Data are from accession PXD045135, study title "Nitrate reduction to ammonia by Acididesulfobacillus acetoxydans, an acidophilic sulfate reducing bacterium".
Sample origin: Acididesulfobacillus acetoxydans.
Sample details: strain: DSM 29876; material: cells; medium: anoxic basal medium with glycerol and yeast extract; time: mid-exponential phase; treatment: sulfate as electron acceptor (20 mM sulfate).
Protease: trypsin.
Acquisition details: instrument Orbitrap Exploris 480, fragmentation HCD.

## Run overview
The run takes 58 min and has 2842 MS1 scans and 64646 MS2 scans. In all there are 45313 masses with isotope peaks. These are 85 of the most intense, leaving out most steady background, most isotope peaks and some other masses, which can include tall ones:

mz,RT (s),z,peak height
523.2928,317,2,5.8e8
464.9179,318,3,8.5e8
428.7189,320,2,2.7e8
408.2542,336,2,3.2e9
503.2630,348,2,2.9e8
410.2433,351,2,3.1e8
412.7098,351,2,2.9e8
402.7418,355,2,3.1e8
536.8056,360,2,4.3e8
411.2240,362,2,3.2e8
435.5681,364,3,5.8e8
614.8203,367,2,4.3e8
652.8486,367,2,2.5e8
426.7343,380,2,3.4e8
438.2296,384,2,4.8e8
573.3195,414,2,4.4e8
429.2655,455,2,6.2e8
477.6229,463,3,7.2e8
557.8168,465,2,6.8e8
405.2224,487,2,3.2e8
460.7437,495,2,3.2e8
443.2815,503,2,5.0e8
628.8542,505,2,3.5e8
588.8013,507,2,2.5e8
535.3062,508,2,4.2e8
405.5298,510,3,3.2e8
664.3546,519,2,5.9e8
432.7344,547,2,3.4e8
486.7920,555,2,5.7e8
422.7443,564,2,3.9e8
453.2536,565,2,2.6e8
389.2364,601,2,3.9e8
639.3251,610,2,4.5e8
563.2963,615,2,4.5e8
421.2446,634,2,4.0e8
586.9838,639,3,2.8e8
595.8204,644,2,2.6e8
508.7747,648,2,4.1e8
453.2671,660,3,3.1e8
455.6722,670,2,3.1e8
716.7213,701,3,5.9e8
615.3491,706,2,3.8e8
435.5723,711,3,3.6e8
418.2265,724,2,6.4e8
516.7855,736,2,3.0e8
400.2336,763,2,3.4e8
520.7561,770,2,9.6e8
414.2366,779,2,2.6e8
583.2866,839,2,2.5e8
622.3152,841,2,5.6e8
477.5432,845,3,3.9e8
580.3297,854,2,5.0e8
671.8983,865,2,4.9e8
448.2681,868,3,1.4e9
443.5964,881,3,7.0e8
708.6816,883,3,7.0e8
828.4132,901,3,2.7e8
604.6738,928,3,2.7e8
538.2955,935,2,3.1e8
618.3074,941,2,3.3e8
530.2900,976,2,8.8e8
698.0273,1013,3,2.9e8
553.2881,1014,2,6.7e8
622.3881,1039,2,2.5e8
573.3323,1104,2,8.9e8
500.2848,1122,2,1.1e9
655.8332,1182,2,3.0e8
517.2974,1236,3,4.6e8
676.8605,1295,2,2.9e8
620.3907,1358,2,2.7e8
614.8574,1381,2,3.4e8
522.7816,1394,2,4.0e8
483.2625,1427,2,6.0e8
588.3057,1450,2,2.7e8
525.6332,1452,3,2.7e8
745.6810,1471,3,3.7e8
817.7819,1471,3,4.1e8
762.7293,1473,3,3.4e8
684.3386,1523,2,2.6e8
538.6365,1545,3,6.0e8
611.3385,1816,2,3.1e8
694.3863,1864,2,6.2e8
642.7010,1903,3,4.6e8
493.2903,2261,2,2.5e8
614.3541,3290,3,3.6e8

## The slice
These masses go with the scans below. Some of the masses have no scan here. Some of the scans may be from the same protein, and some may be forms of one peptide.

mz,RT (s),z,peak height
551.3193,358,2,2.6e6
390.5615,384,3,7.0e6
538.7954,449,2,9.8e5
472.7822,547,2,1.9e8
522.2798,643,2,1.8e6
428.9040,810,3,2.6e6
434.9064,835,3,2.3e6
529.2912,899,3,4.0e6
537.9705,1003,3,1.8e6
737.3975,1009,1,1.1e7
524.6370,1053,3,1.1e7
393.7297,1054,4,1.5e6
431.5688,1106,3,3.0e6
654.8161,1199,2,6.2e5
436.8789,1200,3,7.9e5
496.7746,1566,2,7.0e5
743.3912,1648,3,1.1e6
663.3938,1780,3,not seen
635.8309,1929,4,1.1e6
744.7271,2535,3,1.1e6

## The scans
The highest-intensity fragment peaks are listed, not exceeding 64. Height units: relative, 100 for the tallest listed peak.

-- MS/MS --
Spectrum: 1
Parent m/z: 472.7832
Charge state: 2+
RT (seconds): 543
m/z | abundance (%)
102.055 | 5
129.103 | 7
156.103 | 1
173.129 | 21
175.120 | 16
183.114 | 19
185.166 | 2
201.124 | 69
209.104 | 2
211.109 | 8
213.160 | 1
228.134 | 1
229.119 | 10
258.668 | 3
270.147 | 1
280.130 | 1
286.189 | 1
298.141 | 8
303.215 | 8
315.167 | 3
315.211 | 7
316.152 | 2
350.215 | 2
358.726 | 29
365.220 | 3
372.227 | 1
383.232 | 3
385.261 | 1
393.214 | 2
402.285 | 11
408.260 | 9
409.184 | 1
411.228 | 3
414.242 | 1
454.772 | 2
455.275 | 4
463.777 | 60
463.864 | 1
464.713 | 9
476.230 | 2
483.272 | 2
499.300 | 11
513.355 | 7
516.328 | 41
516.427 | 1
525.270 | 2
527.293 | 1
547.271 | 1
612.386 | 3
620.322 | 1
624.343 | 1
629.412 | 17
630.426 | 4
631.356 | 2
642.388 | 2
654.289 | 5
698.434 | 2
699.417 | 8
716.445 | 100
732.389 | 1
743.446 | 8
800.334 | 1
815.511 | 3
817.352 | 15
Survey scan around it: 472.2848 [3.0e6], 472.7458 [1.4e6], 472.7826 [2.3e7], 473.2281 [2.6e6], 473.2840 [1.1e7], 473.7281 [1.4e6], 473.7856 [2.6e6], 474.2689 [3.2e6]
Possible sequences:
* EVSLNVKR (near certain, 99%)
From: Small ribosomal subunit protein uS13 (rpsM, A0A8S0Y203)
Peak identities:
a1 102.055
y1 175.120
a2 201.124
b2-18 211.109
internal-LN 228.134
b2 229.119
y4^2 258.668
y2-17 286.189
b3-18 298.141
y2 303.215
internal-SLN 315.167
y5^2 315.211
b3 316.152
y6-17^2 350.215
y6^2 358.726
y3-17 385.261
y3 402.285
y7^2 408.260
b4-18 411.228
precursor-18^2 463.777
y4-17 499.300
y4 516.328
b5-18 525.270
y5-17 612.386
b6-18 624.343
y5 629.412
y6-18 698.434
y6-17 699.417
y6 716.445
y7 815.511

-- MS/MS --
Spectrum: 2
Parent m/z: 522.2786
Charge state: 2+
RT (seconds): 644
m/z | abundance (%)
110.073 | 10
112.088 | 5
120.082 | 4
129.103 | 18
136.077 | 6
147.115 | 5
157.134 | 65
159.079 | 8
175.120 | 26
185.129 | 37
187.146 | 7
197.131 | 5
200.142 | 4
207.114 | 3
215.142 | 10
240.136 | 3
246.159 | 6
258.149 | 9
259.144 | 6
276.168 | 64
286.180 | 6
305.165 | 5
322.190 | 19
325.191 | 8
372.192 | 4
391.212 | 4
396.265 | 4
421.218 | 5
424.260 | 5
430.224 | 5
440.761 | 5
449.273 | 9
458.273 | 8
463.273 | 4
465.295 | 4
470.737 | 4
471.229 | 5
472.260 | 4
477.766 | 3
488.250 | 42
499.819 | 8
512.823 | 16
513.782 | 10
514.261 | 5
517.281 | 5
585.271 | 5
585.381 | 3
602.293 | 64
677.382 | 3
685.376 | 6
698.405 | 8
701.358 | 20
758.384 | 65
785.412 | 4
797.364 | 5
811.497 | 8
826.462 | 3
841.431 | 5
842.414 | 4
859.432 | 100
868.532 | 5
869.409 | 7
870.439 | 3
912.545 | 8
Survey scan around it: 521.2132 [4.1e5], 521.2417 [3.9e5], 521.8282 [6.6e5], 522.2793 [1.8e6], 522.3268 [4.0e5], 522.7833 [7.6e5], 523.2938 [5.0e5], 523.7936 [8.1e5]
Possible sequences:
* ALTGVNPDTR (near certain, 99%)
From: Small ribosomal subunit protein uS13 (rpsM, A0A8S0Y203)
Peak identities:
immonium R-17 112.088
a2 157.134
internal-TG 159.079
y1 175.120
b2 185.129
internal-LT-28 187.146
internal-LT-18 197.131
internal-LT 215.142
internal-TGV-18 240.136
internal-TGV 258.149
y2-17 259.144
y2 276.168
b3 286.180
b4-18 325.191
internal-TGVN 372.192
y8-18^2 421.218
b5-18 424.260
y8^2 430.224
y4 488.250
y5-17 585.271
y5 602.293
y6 701.358
y7 758.384
y8 859.432

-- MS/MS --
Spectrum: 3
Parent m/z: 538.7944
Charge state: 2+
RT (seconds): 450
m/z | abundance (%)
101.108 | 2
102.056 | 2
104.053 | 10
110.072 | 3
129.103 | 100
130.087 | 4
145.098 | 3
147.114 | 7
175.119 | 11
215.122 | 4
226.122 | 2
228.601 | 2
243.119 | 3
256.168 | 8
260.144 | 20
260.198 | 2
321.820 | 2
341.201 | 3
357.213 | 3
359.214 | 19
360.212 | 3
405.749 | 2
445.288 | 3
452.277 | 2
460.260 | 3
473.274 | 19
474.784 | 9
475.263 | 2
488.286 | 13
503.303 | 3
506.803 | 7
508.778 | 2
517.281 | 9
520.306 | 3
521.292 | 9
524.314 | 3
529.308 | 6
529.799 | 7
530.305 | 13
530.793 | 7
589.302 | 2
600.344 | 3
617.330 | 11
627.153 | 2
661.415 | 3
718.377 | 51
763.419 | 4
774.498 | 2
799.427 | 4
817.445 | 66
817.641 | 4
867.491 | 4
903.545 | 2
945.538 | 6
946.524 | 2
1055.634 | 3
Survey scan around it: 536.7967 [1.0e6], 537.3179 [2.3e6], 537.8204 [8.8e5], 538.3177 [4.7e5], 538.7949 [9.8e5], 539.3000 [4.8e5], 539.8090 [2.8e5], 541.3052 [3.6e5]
Possible sequences:
* MKVTEGGNLK (near certain, 99%)
From: Reverse transcriptase (RNA-dependent DNA polymerase) (DEACI_2504, A0A8S0Y399)
Peak identities:
immonium K 101.108
immonium E 102.056
immonium M 104.053
y1-18 129.103
y1-17 130.087
y1 147.114
b2-17 243.119
b2 260.144
y2 260.198
b3-18 341.201
y3-17 357.213
b3 359.214
b4 460.260
y9^2 473.274
y5 488.286
b5 589.302
y6 617.330
y7 718.377
y8-18 799.427
y8 817.445
y9 945.538

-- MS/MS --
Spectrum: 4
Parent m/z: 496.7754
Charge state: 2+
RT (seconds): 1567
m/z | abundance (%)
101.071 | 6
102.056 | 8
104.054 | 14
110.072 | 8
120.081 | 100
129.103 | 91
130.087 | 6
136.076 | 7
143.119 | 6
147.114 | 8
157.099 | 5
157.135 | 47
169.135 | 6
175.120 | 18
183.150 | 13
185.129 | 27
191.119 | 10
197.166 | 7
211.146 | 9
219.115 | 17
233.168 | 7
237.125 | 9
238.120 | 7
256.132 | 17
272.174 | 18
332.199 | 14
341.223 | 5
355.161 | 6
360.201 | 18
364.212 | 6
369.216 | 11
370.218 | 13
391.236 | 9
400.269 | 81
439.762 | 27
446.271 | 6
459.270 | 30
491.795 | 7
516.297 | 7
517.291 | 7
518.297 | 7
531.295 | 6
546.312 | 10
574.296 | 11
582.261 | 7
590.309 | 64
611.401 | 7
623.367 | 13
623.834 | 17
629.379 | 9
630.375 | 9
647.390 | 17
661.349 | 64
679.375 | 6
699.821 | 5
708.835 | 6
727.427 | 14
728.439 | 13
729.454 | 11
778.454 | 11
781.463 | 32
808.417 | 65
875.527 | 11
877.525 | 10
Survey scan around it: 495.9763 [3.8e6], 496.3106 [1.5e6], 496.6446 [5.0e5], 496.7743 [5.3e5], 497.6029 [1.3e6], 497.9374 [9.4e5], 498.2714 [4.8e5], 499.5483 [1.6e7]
Possible sequences:
* ALFAMVANR (near certain, 99%)
From: Transposase, IS4-like (DEACI_1422, A0A8S0W7H6)
Peak identities:
immonium M 104.054
immonium F 120.081
a2 157.135
y1 175.120
b2 185.129
internal-FA-28 191.119
internal-FA 219.115
b3 332.199
y3 360.201
y4 459.270
y5 590.309
y6 661.349
y7 808.417

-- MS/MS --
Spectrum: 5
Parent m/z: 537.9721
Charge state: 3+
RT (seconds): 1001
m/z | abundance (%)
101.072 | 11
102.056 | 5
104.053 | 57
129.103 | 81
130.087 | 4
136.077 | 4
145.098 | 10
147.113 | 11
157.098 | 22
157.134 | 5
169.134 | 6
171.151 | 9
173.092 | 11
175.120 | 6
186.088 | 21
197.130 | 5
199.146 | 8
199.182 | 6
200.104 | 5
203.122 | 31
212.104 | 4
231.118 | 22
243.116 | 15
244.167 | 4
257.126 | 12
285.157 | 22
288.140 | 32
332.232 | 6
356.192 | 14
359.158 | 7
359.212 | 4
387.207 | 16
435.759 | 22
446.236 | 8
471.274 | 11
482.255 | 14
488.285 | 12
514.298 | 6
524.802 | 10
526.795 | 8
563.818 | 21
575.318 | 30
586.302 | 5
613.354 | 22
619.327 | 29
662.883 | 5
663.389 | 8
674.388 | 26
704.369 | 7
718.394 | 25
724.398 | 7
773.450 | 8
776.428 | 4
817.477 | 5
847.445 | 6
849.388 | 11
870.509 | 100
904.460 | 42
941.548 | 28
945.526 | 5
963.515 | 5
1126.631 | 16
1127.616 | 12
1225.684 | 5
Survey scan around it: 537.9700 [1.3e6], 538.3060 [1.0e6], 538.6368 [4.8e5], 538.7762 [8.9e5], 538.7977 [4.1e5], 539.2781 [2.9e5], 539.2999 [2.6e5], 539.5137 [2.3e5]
Possible sequences:
* GVMVVGQAPVVGADGKK (near certain, 99%)
From: Stage IV sporulation protein B (DEACI_2526, A0A8S0XC70)
Peak identities:
immonium Q 101.072
immonium M 104.053
a2 129.103
y1-17 130.087
y1 147.113
b2 157.098
internal-PV-28 169.134
internal-VV-28 171.151
internal-GQ 186.088
internal-PV 197.130
internal-VV 199.146
internal-QA 200.104
internal-VM-28 203.122
internal-VM 231.118
internal-GQA 257.126
internal-VGQ 285.157
b3 288.140
y3 332.232
internal-VGQA 356.192
a4 359.212
b4 387.207
y9^2 435.759
y10^2 471.274
y11-17^2 526.795
y12^2 563.818
y6 575.318
y13^2 613.354
y14^2 662.883
y14^2+i 663.389
y7 674.388
b16-18^2 724.398
y8 773.450
y9 870.509
y10 941.548
y12 1126.631
y13 1225.684
Probable second peptide in the scan: ATGEVMALER (2+), giving b2 173.092, y1 175.120, b4 359.158, y4 488.285, y5 619.327, y6 718.394, y7 847.445, y8 904.460

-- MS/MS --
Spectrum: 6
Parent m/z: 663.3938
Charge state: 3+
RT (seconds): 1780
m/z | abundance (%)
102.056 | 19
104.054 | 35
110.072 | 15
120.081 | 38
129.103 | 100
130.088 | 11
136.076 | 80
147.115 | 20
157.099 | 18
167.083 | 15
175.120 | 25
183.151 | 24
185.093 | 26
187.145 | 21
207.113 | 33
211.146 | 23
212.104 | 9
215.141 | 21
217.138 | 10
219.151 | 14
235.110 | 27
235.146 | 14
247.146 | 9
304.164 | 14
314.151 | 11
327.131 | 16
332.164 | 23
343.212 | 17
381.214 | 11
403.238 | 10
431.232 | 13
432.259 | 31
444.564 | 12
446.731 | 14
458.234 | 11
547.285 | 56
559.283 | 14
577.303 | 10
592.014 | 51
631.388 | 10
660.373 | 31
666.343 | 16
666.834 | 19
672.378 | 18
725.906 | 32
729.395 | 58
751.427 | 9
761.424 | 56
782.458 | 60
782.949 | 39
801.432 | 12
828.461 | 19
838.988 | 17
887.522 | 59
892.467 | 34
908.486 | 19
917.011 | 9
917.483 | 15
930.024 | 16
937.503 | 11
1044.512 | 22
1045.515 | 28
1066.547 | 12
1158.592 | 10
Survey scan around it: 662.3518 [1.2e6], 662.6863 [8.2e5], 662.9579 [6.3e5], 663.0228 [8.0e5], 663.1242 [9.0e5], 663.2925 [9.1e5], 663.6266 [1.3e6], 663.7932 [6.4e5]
Possible sequences:
* LTPLISSLKQFEIQSRK (very likely, 90%)
From: Maebl (DEACI_1944, A0A8S0WQ07)
Peak identities:
immonium E 102.056
immonium F 120.081
y1-18 129.103
y1-17 130.088
y1 147.115
a2 187.145
b2 215.141
y15^3 592.014
y5 631.388
y12^2 725.906
y13^2 782.458
y14^2 838.988
y15^2 887.522

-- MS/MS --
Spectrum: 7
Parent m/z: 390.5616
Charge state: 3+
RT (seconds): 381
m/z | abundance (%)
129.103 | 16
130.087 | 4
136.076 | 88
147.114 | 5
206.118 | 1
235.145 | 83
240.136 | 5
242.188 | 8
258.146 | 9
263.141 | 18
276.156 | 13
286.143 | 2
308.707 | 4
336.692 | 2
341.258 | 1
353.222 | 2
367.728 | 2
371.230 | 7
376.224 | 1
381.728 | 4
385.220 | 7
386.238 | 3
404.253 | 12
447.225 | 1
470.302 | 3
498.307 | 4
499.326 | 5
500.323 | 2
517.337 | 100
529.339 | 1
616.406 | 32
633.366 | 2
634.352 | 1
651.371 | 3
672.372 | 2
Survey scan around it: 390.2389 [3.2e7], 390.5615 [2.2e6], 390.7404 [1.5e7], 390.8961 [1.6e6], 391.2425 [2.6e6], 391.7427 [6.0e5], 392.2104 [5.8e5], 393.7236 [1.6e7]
Possible sequences:
* RVEIPKENGK (very likely, 90%)
From: Reverse transcriptase (RNA-dependent DNA polymerase) (DEACI_2504, A0A8S0Y399)
Peak identities:
y1-18 129.103
y1-17 130.087
y1 147.114
y6^2 336.692
b6-18^2 353.222
b3 385.220
y4 447.225
b4 498.307
y6 672.372

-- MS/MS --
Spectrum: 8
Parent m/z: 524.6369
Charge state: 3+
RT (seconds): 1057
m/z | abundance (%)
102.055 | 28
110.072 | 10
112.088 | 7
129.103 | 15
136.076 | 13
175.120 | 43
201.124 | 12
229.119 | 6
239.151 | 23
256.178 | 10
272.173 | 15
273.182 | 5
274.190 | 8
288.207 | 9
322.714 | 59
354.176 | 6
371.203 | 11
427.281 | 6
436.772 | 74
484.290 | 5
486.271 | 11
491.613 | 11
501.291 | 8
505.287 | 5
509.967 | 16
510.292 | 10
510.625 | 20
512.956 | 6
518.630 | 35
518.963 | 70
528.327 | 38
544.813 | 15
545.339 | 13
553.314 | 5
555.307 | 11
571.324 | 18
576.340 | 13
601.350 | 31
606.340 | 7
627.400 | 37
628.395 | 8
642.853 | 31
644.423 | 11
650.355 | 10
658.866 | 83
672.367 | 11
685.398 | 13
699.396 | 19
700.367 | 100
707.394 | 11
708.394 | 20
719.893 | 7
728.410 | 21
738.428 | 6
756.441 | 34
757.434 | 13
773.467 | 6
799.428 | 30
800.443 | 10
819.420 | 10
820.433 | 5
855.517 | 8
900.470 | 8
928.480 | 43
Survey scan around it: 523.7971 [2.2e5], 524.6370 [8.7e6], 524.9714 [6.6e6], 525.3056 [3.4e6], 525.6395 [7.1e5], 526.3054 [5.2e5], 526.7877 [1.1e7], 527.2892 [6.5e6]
Possible sequences:
* VRDLSEVEVTRLR (near certain, 99%)
From: Small ribosomal subunit protein uS13 (rpsM, A0A8S0Y203)
Peak identities:
immonium E 102.055
immonium R-17 112.088
y1 175.120
internal-LS 201.124
internal-DL 229.119
b2-17 239.151
b2 256.178
y4^2 273.182
y2 288.207
y5^2 322.714
b3-17 354.176
b3 371.203
y3-17 427.281
y7^2 436.772
b4 484.290
internal-EVTR 486.271
y12^3 491.613
y8^2 501.291
precursor-18^3 518.630
precursor-17^3 518.963
y4-17 528.327
y9^2 544.813
b5-18 553.314
b5 571.324
y10^2 601.350
y5-17 627.400
b11^2 642.853
y5 644.423
y11-17^2 650.355
y11^2 658.866
a6 672.367
b12^2 699.396
b6 700.367
y12-17^2 728.410
y6-17 756.441
y6 773.467
b7 799.428
y7-17 855.517
b8 928.480

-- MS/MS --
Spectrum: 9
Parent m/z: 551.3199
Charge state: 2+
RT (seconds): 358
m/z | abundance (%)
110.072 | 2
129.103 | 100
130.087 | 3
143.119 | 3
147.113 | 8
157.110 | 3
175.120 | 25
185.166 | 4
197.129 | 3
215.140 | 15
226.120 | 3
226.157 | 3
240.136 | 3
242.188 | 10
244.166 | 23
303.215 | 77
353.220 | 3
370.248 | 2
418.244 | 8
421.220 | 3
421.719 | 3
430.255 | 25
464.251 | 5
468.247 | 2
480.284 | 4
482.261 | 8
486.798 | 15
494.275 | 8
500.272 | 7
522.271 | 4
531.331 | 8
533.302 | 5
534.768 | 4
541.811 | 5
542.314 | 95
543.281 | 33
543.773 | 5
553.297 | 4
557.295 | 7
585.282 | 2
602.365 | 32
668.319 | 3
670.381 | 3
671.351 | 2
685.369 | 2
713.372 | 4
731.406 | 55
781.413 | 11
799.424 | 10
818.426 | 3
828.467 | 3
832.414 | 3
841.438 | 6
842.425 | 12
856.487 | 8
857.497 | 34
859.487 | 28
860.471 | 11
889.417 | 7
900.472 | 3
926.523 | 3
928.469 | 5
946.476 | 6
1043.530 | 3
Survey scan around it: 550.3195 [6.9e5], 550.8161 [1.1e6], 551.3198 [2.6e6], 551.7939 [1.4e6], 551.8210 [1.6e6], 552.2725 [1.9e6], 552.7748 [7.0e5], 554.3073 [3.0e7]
Possible sequences:
* ELKEAIDKR (near certain, 99%)
From: Erythrocyte band 7 integral membrane protein (DEACI_0899, A0A8S0WHH0)
Peak identities:
y1-18 157.110
y1 175.120
a2 215.140
internal-LK 242.188
y2 303.215
b3-18 353.220
y3 418.244
y7^2 430.255
b4-18 482.261
y8^2 486.798
b4 500.272
y4 531.331
precursor-18^2 542.314
b5-18 553.297
y5 602.365
y6 731.406
b7-18 781.413
b7 799.424

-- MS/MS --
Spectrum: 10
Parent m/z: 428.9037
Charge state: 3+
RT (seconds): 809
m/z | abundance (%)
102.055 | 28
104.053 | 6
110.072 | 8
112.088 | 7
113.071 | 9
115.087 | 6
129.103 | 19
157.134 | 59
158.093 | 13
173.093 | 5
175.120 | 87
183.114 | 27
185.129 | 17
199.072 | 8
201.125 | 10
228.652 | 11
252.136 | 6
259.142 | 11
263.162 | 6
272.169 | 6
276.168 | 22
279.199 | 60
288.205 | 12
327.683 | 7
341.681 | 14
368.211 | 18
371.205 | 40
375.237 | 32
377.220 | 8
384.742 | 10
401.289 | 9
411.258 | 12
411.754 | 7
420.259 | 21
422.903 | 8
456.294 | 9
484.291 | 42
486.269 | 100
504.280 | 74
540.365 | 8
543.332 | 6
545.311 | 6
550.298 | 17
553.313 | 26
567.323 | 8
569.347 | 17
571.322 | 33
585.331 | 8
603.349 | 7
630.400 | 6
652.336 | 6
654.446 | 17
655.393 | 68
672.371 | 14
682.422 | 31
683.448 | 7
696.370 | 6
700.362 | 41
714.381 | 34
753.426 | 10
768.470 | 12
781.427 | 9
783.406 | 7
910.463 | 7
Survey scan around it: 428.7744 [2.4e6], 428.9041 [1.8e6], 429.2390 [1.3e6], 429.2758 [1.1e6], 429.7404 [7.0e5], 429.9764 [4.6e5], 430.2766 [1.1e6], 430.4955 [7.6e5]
Compared with scan 8, the neutral mass is about 287.20 Da lighter. The peaks in common include that scan's b3, b4, b5 and y1.
Possible sequences:
* VRDLSE(-h2o)VEVTR (likely, 75%)
* VRDLSEVE(-h2o)VTR (long shot, 5%)
The doubt is over which residue is modified.
From: Small ribosomal subunit protein uS13 (rpsM, A0A8S0Y203)
Peak identities (first sequence):
immonium E 102.055
immonium R-17 112.088
y1-17 158.093
y1 175.120
internal-LS-18 183.114
internal-SE(-h2o) 199.072
internal-LS 201.125
y2-17 259.142
y2 276.168
b6^2 341.681
b3 371.205
y3 375.237
precursor-18^3 422.903
a4 456.294
b4 484.291
y4-18 486.269
y4 504.280
b5-18 553.313
b5 571.322
y5 603.349
y6-18 696.370
y6 714.381
a7 753.426
b7 781.427
y7-18 783.406
b8 910.463

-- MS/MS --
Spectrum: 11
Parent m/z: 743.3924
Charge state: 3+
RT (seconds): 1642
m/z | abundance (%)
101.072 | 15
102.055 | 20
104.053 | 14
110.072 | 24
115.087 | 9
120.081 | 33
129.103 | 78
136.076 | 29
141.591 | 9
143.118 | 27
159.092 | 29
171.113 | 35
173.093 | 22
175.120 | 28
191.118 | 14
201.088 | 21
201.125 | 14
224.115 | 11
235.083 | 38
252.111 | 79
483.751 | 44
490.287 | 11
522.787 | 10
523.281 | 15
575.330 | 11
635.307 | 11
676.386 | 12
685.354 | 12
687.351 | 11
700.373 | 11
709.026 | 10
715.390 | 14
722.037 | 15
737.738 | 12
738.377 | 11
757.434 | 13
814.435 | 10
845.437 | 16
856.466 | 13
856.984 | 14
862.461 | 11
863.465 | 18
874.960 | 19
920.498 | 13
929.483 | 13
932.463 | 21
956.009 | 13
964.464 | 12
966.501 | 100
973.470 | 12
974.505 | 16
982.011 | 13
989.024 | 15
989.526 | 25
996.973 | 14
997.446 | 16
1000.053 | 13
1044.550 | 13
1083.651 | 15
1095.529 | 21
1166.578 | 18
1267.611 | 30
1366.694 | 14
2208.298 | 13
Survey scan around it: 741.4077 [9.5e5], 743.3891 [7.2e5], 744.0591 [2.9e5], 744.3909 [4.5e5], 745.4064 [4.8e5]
Possible sequences:
* NHPLLTWVTAEPAGHNAMLR (near certain, 99%)
From: Chorismate dehydratase (mqnA, A0A8S0WXP0)
Peak identities:
immonium E 102.055
immonium M 104.053
immonium H 110.072
immonium W 159.092
internal-TA 173.093
y1 175.120
internal-AE 201.088
internal-VT 201.125
a2 224.115
b2-17 235.083
b2 252.111
y9^2 483.751
y4 490.287
b9-18^2 522.787
b9-17^2 523.281
b5 575.330
b6 676.386
b7-17 845.437
b7 862.461
y16-18^2 874.960
y9 966.501
y18^2 989.024
y18^2+i 989.526
b9-18 1044.550
y10 1095.529
y11 1166.578
y12 1267.611
y13 1366.694

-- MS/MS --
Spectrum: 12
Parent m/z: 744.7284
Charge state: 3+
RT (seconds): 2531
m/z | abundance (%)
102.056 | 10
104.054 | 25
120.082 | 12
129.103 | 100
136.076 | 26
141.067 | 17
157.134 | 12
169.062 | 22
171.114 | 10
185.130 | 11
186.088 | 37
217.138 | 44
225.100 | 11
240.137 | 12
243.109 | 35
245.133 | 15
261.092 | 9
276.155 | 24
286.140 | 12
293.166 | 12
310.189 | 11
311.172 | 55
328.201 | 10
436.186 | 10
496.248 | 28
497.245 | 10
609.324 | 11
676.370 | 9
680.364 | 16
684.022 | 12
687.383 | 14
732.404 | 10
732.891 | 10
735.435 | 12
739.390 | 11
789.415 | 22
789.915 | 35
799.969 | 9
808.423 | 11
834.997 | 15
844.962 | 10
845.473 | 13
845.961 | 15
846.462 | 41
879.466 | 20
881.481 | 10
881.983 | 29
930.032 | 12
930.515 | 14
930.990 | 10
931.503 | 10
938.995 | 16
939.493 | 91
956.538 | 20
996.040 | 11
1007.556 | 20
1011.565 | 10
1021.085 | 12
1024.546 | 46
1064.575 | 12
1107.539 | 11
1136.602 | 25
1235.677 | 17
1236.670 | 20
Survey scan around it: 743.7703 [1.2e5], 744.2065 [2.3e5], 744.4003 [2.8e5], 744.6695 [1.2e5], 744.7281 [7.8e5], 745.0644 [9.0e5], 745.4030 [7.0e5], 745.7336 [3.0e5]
Possible sequences: no peptide assigned

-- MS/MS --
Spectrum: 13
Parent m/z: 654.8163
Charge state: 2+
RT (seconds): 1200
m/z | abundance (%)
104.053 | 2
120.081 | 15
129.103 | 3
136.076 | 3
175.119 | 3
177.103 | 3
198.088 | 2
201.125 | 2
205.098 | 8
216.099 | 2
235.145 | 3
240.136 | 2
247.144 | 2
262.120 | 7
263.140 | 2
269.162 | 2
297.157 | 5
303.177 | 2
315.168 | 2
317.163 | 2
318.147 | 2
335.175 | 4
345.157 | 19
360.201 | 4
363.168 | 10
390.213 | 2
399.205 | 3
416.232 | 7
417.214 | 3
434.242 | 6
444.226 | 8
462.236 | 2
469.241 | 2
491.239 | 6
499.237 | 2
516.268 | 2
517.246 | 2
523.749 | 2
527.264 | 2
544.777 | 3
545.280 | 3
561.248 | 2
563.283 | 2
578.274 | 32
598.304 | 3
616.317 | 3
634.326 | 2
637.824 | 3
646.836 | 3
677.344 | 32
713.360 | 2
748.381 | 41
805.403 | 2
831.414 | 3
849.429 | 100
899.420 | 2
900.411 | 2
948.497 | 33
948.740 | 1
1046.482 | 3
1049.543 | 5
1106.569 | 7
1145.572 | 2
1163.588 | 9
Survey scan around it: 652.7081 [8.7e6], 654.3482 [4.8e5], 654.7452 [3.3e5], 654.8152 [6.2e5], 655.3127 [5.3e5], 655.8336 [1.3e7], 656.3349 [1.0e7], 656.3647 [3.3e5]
Possible sequences:
* VYFADMHVNGR (very likely, 90%)
From: Ferredoxin (DEACI_1613, A0A8S0X4P3)
Peak identities:
immonium M 104.053
immonium F 120.081
immonium Y 136.076
y1 175.119
a2 235.145
b2 263.140
y9^2 523.749
y6 713.360
y8 899.420
y9 1046.482

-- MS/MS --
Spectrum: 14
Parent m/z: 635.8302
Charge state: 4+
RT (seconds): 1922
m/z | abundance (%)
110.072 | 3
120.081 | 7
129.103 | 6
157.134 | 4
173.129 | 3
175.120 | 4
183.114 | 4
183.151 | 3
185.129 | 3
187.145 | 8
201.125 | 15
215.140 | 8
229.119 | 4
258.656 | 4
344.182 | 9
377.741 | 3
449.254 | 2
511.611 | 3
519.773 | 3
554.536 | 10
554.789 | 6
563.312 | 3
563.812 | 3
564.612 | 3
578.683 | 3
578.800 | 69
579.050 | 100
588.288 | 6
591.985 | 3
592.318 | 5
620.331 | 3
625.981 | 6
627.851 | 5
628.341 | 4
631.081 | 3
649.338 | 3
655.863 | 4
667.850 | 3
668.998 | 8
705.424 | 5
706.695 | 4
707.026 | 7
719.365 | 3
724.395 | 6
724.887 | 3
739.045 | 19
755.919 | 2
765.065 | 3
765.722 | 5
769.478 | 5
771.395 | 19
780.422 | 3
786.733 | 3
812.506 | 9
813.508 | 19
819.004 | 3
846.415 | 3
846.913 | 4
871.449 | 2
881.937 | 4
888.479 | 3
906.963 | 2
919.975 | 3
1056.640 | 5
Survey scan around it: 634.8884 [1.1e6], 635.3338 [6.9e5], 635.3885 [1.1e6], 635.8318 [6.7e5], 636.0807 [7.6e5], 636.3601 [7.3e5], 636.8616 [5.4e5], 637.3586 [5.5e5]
Possible sequences:
* EVPPLEIAGEEEGRLFEEGRQR (very likely, 90%)
From: Acyl-CoA hydrolase (DEACI_0894, A0A8S0WEL1)
Peak identities:
immonium F 120.081
y1 175.120
a2 201.125
b2 229.119
y4^2 258.656
y19^4 554.536
y19^4+i 554.789
y14^3 564.612
y20^4 578.800
y20^4+i 579.050
y15^3 588.288
y16^3 625.981
y17^3 668.998
y18^3 706.695
y18^3+i 707.026
y19^3 739.045
y20^3 771.395
y14^2 846.415
y14^2+i 846.913
y15^2 881.937
b9-18 888.479

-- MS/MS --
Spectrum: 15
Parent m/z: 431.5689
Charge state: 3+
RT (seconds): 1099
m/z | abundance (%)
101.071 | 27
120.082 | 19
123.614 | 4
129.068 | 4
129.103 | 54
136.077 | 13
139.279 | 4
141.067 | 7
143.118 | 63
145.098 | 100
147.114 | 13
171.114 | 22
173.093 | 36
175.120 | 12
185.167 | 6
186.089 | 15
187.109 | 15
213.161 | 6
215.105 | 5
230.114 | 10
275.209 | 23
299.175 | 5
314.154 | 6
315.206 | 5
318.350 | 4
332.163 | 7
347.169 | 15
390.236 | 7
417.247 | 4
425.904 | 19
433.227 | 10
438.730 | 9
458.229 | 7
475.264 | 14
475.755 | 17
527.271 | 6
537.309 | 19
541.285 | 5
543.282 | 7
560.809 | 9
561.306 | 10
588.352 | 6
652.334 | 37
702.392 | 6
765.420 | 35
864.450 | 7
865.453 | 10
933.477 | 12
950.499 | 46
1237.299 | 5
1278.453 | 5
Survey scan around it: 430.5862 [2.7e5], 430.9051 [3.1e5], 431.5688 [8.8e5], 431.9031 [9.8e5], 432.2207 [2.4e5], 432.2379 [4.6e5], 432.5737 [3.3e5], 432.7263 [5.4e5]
Possible sequences:
* TAGIGQIDFDKK (near certain, 99%)
From: Ferredoxin (DEACI_1613, A0A8S0X4P3)
Peak identities:
immonium Q 101.071
immonium F 120.082
internal-AG 129.068
y1-18 129.103
internal-GI-28 143.118
a2 145.098
y1 147.114
internal-GI 171.114
b2 173.093
internal-GQ 186.089
y3-17^2 187.109
b3 230.114
y2 275.209
internal-IGQ 299.175
y3 390.236
y7-17^2 438.730
y8^2 475.755
y4 537.309
y10^2 560.809
y10^2+i 561.306
y5 652.334
y6 765.420
y8-17 933.477
y8 950.499

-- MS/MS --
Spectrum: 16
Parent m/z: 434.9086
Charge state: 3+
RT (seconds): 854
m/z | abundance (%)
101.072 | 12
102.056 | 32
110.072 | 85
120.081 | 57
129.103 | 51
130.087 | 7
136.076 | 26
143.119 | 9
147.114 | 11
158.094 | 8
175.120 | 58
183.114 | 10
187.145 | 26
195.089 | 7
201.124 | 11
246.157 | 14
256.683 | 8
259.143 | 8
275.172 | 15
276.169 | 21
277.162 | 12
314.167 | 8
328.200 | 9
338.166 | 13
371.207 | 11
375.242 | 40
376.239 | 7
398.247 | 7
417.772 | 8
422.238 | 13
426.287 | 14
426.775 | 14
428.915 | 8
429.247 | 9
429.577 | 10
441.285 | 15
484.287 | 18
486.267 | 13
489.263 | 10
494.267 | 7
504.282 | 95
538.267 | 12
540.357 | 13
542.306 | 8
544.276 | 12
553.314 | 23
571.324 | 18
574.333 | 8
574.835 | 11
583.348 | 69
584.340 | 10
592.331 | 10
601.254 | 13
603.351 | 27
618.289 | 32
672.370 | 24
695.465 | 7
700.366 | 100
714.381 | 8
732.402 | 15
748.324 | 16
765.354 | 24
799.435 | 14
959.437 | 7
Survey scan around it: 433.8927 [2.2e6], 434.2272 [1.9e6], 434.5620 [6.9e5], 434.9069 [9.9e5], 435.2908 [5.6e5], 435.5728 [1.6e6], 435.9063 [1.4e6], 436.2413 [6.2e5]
Compared with scan 8, the neutral mass is about 269.18 Da lighter. The peaks in common include scan 8's b3, b4, b5, b6, b7 and y1. Moved by the same mass: that scan's y5 to 375.242 (y3 here), y6 to 504.282 (y4 here).
Possible sequences:
* VRDLSEVEVTR (near certain, 99%)
From: Small ribosomal subunit protein uS13 (rpsM, A0A8S0Y203)
Peak identities:
immonium E 102.056
b2-17^2 120.081
y1-17 158.094
y1 175.120
y2-17 259.143
y2 276.169
b5-18^2 277.162
b3 371.207
y3 375.242
b4 484.287
y4-18 486.267
y4 504.282
b5-18 553.314
b5 571.324
y5 603.351
a6 672.370
b6 700.366
y6-18 714.381
y6 732.402
b7 799.435
Probable second peptide in the scan: AKQIVFNEEAR (3+), giving y2 246.157, b3 328.200, b4 441.285, b5 540.357, y5 618.289, y6 765.354

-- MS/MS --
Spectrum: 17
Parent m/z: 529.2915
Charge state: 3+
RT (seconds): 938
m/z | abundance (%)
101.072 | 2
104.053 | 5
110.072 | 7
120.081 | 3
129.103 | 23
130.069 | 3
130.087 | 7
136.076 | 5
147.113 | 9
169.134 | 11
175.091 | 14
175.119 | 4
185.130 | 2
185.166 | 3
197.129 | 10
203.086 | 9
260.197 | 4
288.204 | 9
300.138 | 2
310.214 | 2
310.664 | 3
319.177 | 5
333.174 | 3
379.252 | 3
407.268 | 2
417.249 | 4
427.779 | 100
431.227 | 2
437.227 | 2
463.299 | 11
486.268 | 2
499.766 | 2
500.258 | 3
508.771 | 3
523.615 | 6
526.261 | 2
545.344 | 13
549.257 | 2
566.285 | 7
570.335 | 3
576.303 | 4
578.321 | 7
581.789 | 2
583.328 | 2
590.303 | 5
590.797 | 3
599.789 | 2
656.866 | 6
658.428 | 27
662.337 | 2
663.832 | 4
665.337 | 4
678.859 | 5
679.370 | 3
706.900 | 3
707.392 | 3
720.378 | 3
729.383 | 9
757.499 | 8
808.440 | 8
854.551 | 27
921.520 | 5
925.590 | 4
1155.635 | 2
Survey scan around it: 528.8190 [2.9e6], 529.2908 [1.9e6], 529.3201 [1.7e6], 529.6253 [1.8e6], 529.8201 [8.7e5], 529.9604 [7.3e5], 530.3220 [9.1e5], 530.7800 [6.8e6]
Possible sequences:
* KTSNPHITHYFIK (near certain, 99%)
From: Maebl (DEACI_1944, A0A8S0WQ07)
Peak identities:
immonium H 110.072
immonium F 120.081
y1-18 129.103
y1-17 130.087
immonium Y 136.076
y1 147.113
y2 260.197
b6^2 333.174
y3 407.268
b4 431.227
b9-18^2 499.766
b9-17^2 500.258
b9^2 508.771
precursor-17^3 523.615
y4 570.335
y9^2 578.321
b10-17^2 581.789
b10^2 590.303
b11^2 663.832
b6 665.337
y11^2 678.859
y5 707.392
b12^2 720.378
y12^2 729.383
y6 808.440
y7 921.520
y9 1155.635

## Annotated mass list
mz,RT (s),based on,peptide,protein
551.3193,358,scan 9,ELKEAIDKR,Erythrocyte band 7 integral membrane protein (A0A8S0WHH0)
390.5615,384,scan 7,RVEIPKENGK,Reverse transcriptase (RNA-dependent DNA polymerase) (A0A8S0Y399)
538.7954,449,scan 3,MKVTEGGNLK,Reverse transcriptase (RNA-dependent DNA polymerase) (A0A8S0Y399)
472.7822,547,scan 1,EVSLNVKR,rpsM
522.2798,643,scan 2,ALTGVNPDTR,rpsM
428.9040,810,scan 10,VRDLSE(-h2o)VEVTR (site uncertain),rpsM
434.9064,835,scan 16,VRDLSEVEVTR,rpsM
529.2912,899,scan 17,KTSNPHITHYFIK,Maebl (A0A8S0WQ07)
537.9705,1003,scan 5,GVMVVGQAPVVGADGKK,Stage IV sporulation protein B (A0A8S0XC70)
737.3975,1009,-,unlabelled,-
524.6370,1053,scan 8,VRDLSEVEVTRLR,rpsM
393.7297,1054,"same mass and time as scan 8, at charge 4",VRDLSEVEVTRLR,rpsM
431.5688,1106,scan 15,TAGIGQIDFDKK,Ferredoxin (A0A8S0X4P3)
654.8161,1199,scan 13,VYFADMHVNGR,Ferredoxin (A0A8S0X4P3)
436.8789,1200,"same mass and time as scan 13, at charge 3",VYFADMHVNGR,Ferredoxin (A0A8S0X4P3)
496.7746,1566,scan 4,ALFAMVANR,"Transposase, IS4-like (A0A8S0W7H6)"
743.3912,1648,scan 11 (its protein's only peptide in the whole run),NHPLLTWVTAEPAGHNAMLR,mqnA (rests on one peptide)
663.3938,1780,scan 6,LTPLISSLKQFEIQSRK,Maebl (A0A8S0WQ07)
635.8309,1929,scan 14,EVPPLEIAGEEEGRLFEEGRQR,Acyl-CoA hydrolase (A0A8S0WEL1)
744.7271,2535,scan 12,unlabelled,-

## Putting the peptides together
- Scans 1, 2, 8, 10 and 16: 4 peptides of Small ribosomal subunit protein uS13 (rpsM, A0A8S0Y203). These scans cover residues 27-49 and 65-72 of its 115 residues.
- Scans 3 and 7: 2 peptides of Reverse transcriptase (RNA-dependent DNA polymerase) (DEACI_2504, A0A8S0Y399). These scans cover residues 1-10 and 115-124 of its 469 residues.
- Scans 6 and 17: 2 peptides of Maebl (DEACI_1944, A0A8S0WQ07). These scans cover residues 219-247 of its 253 residues.
- Scans 13 and 15: 2 peptides of Ferredoxin (DEACI_1613, A0A8S0X4P3). These scans cover residues 6-16 and 29-40 of its 368 residues.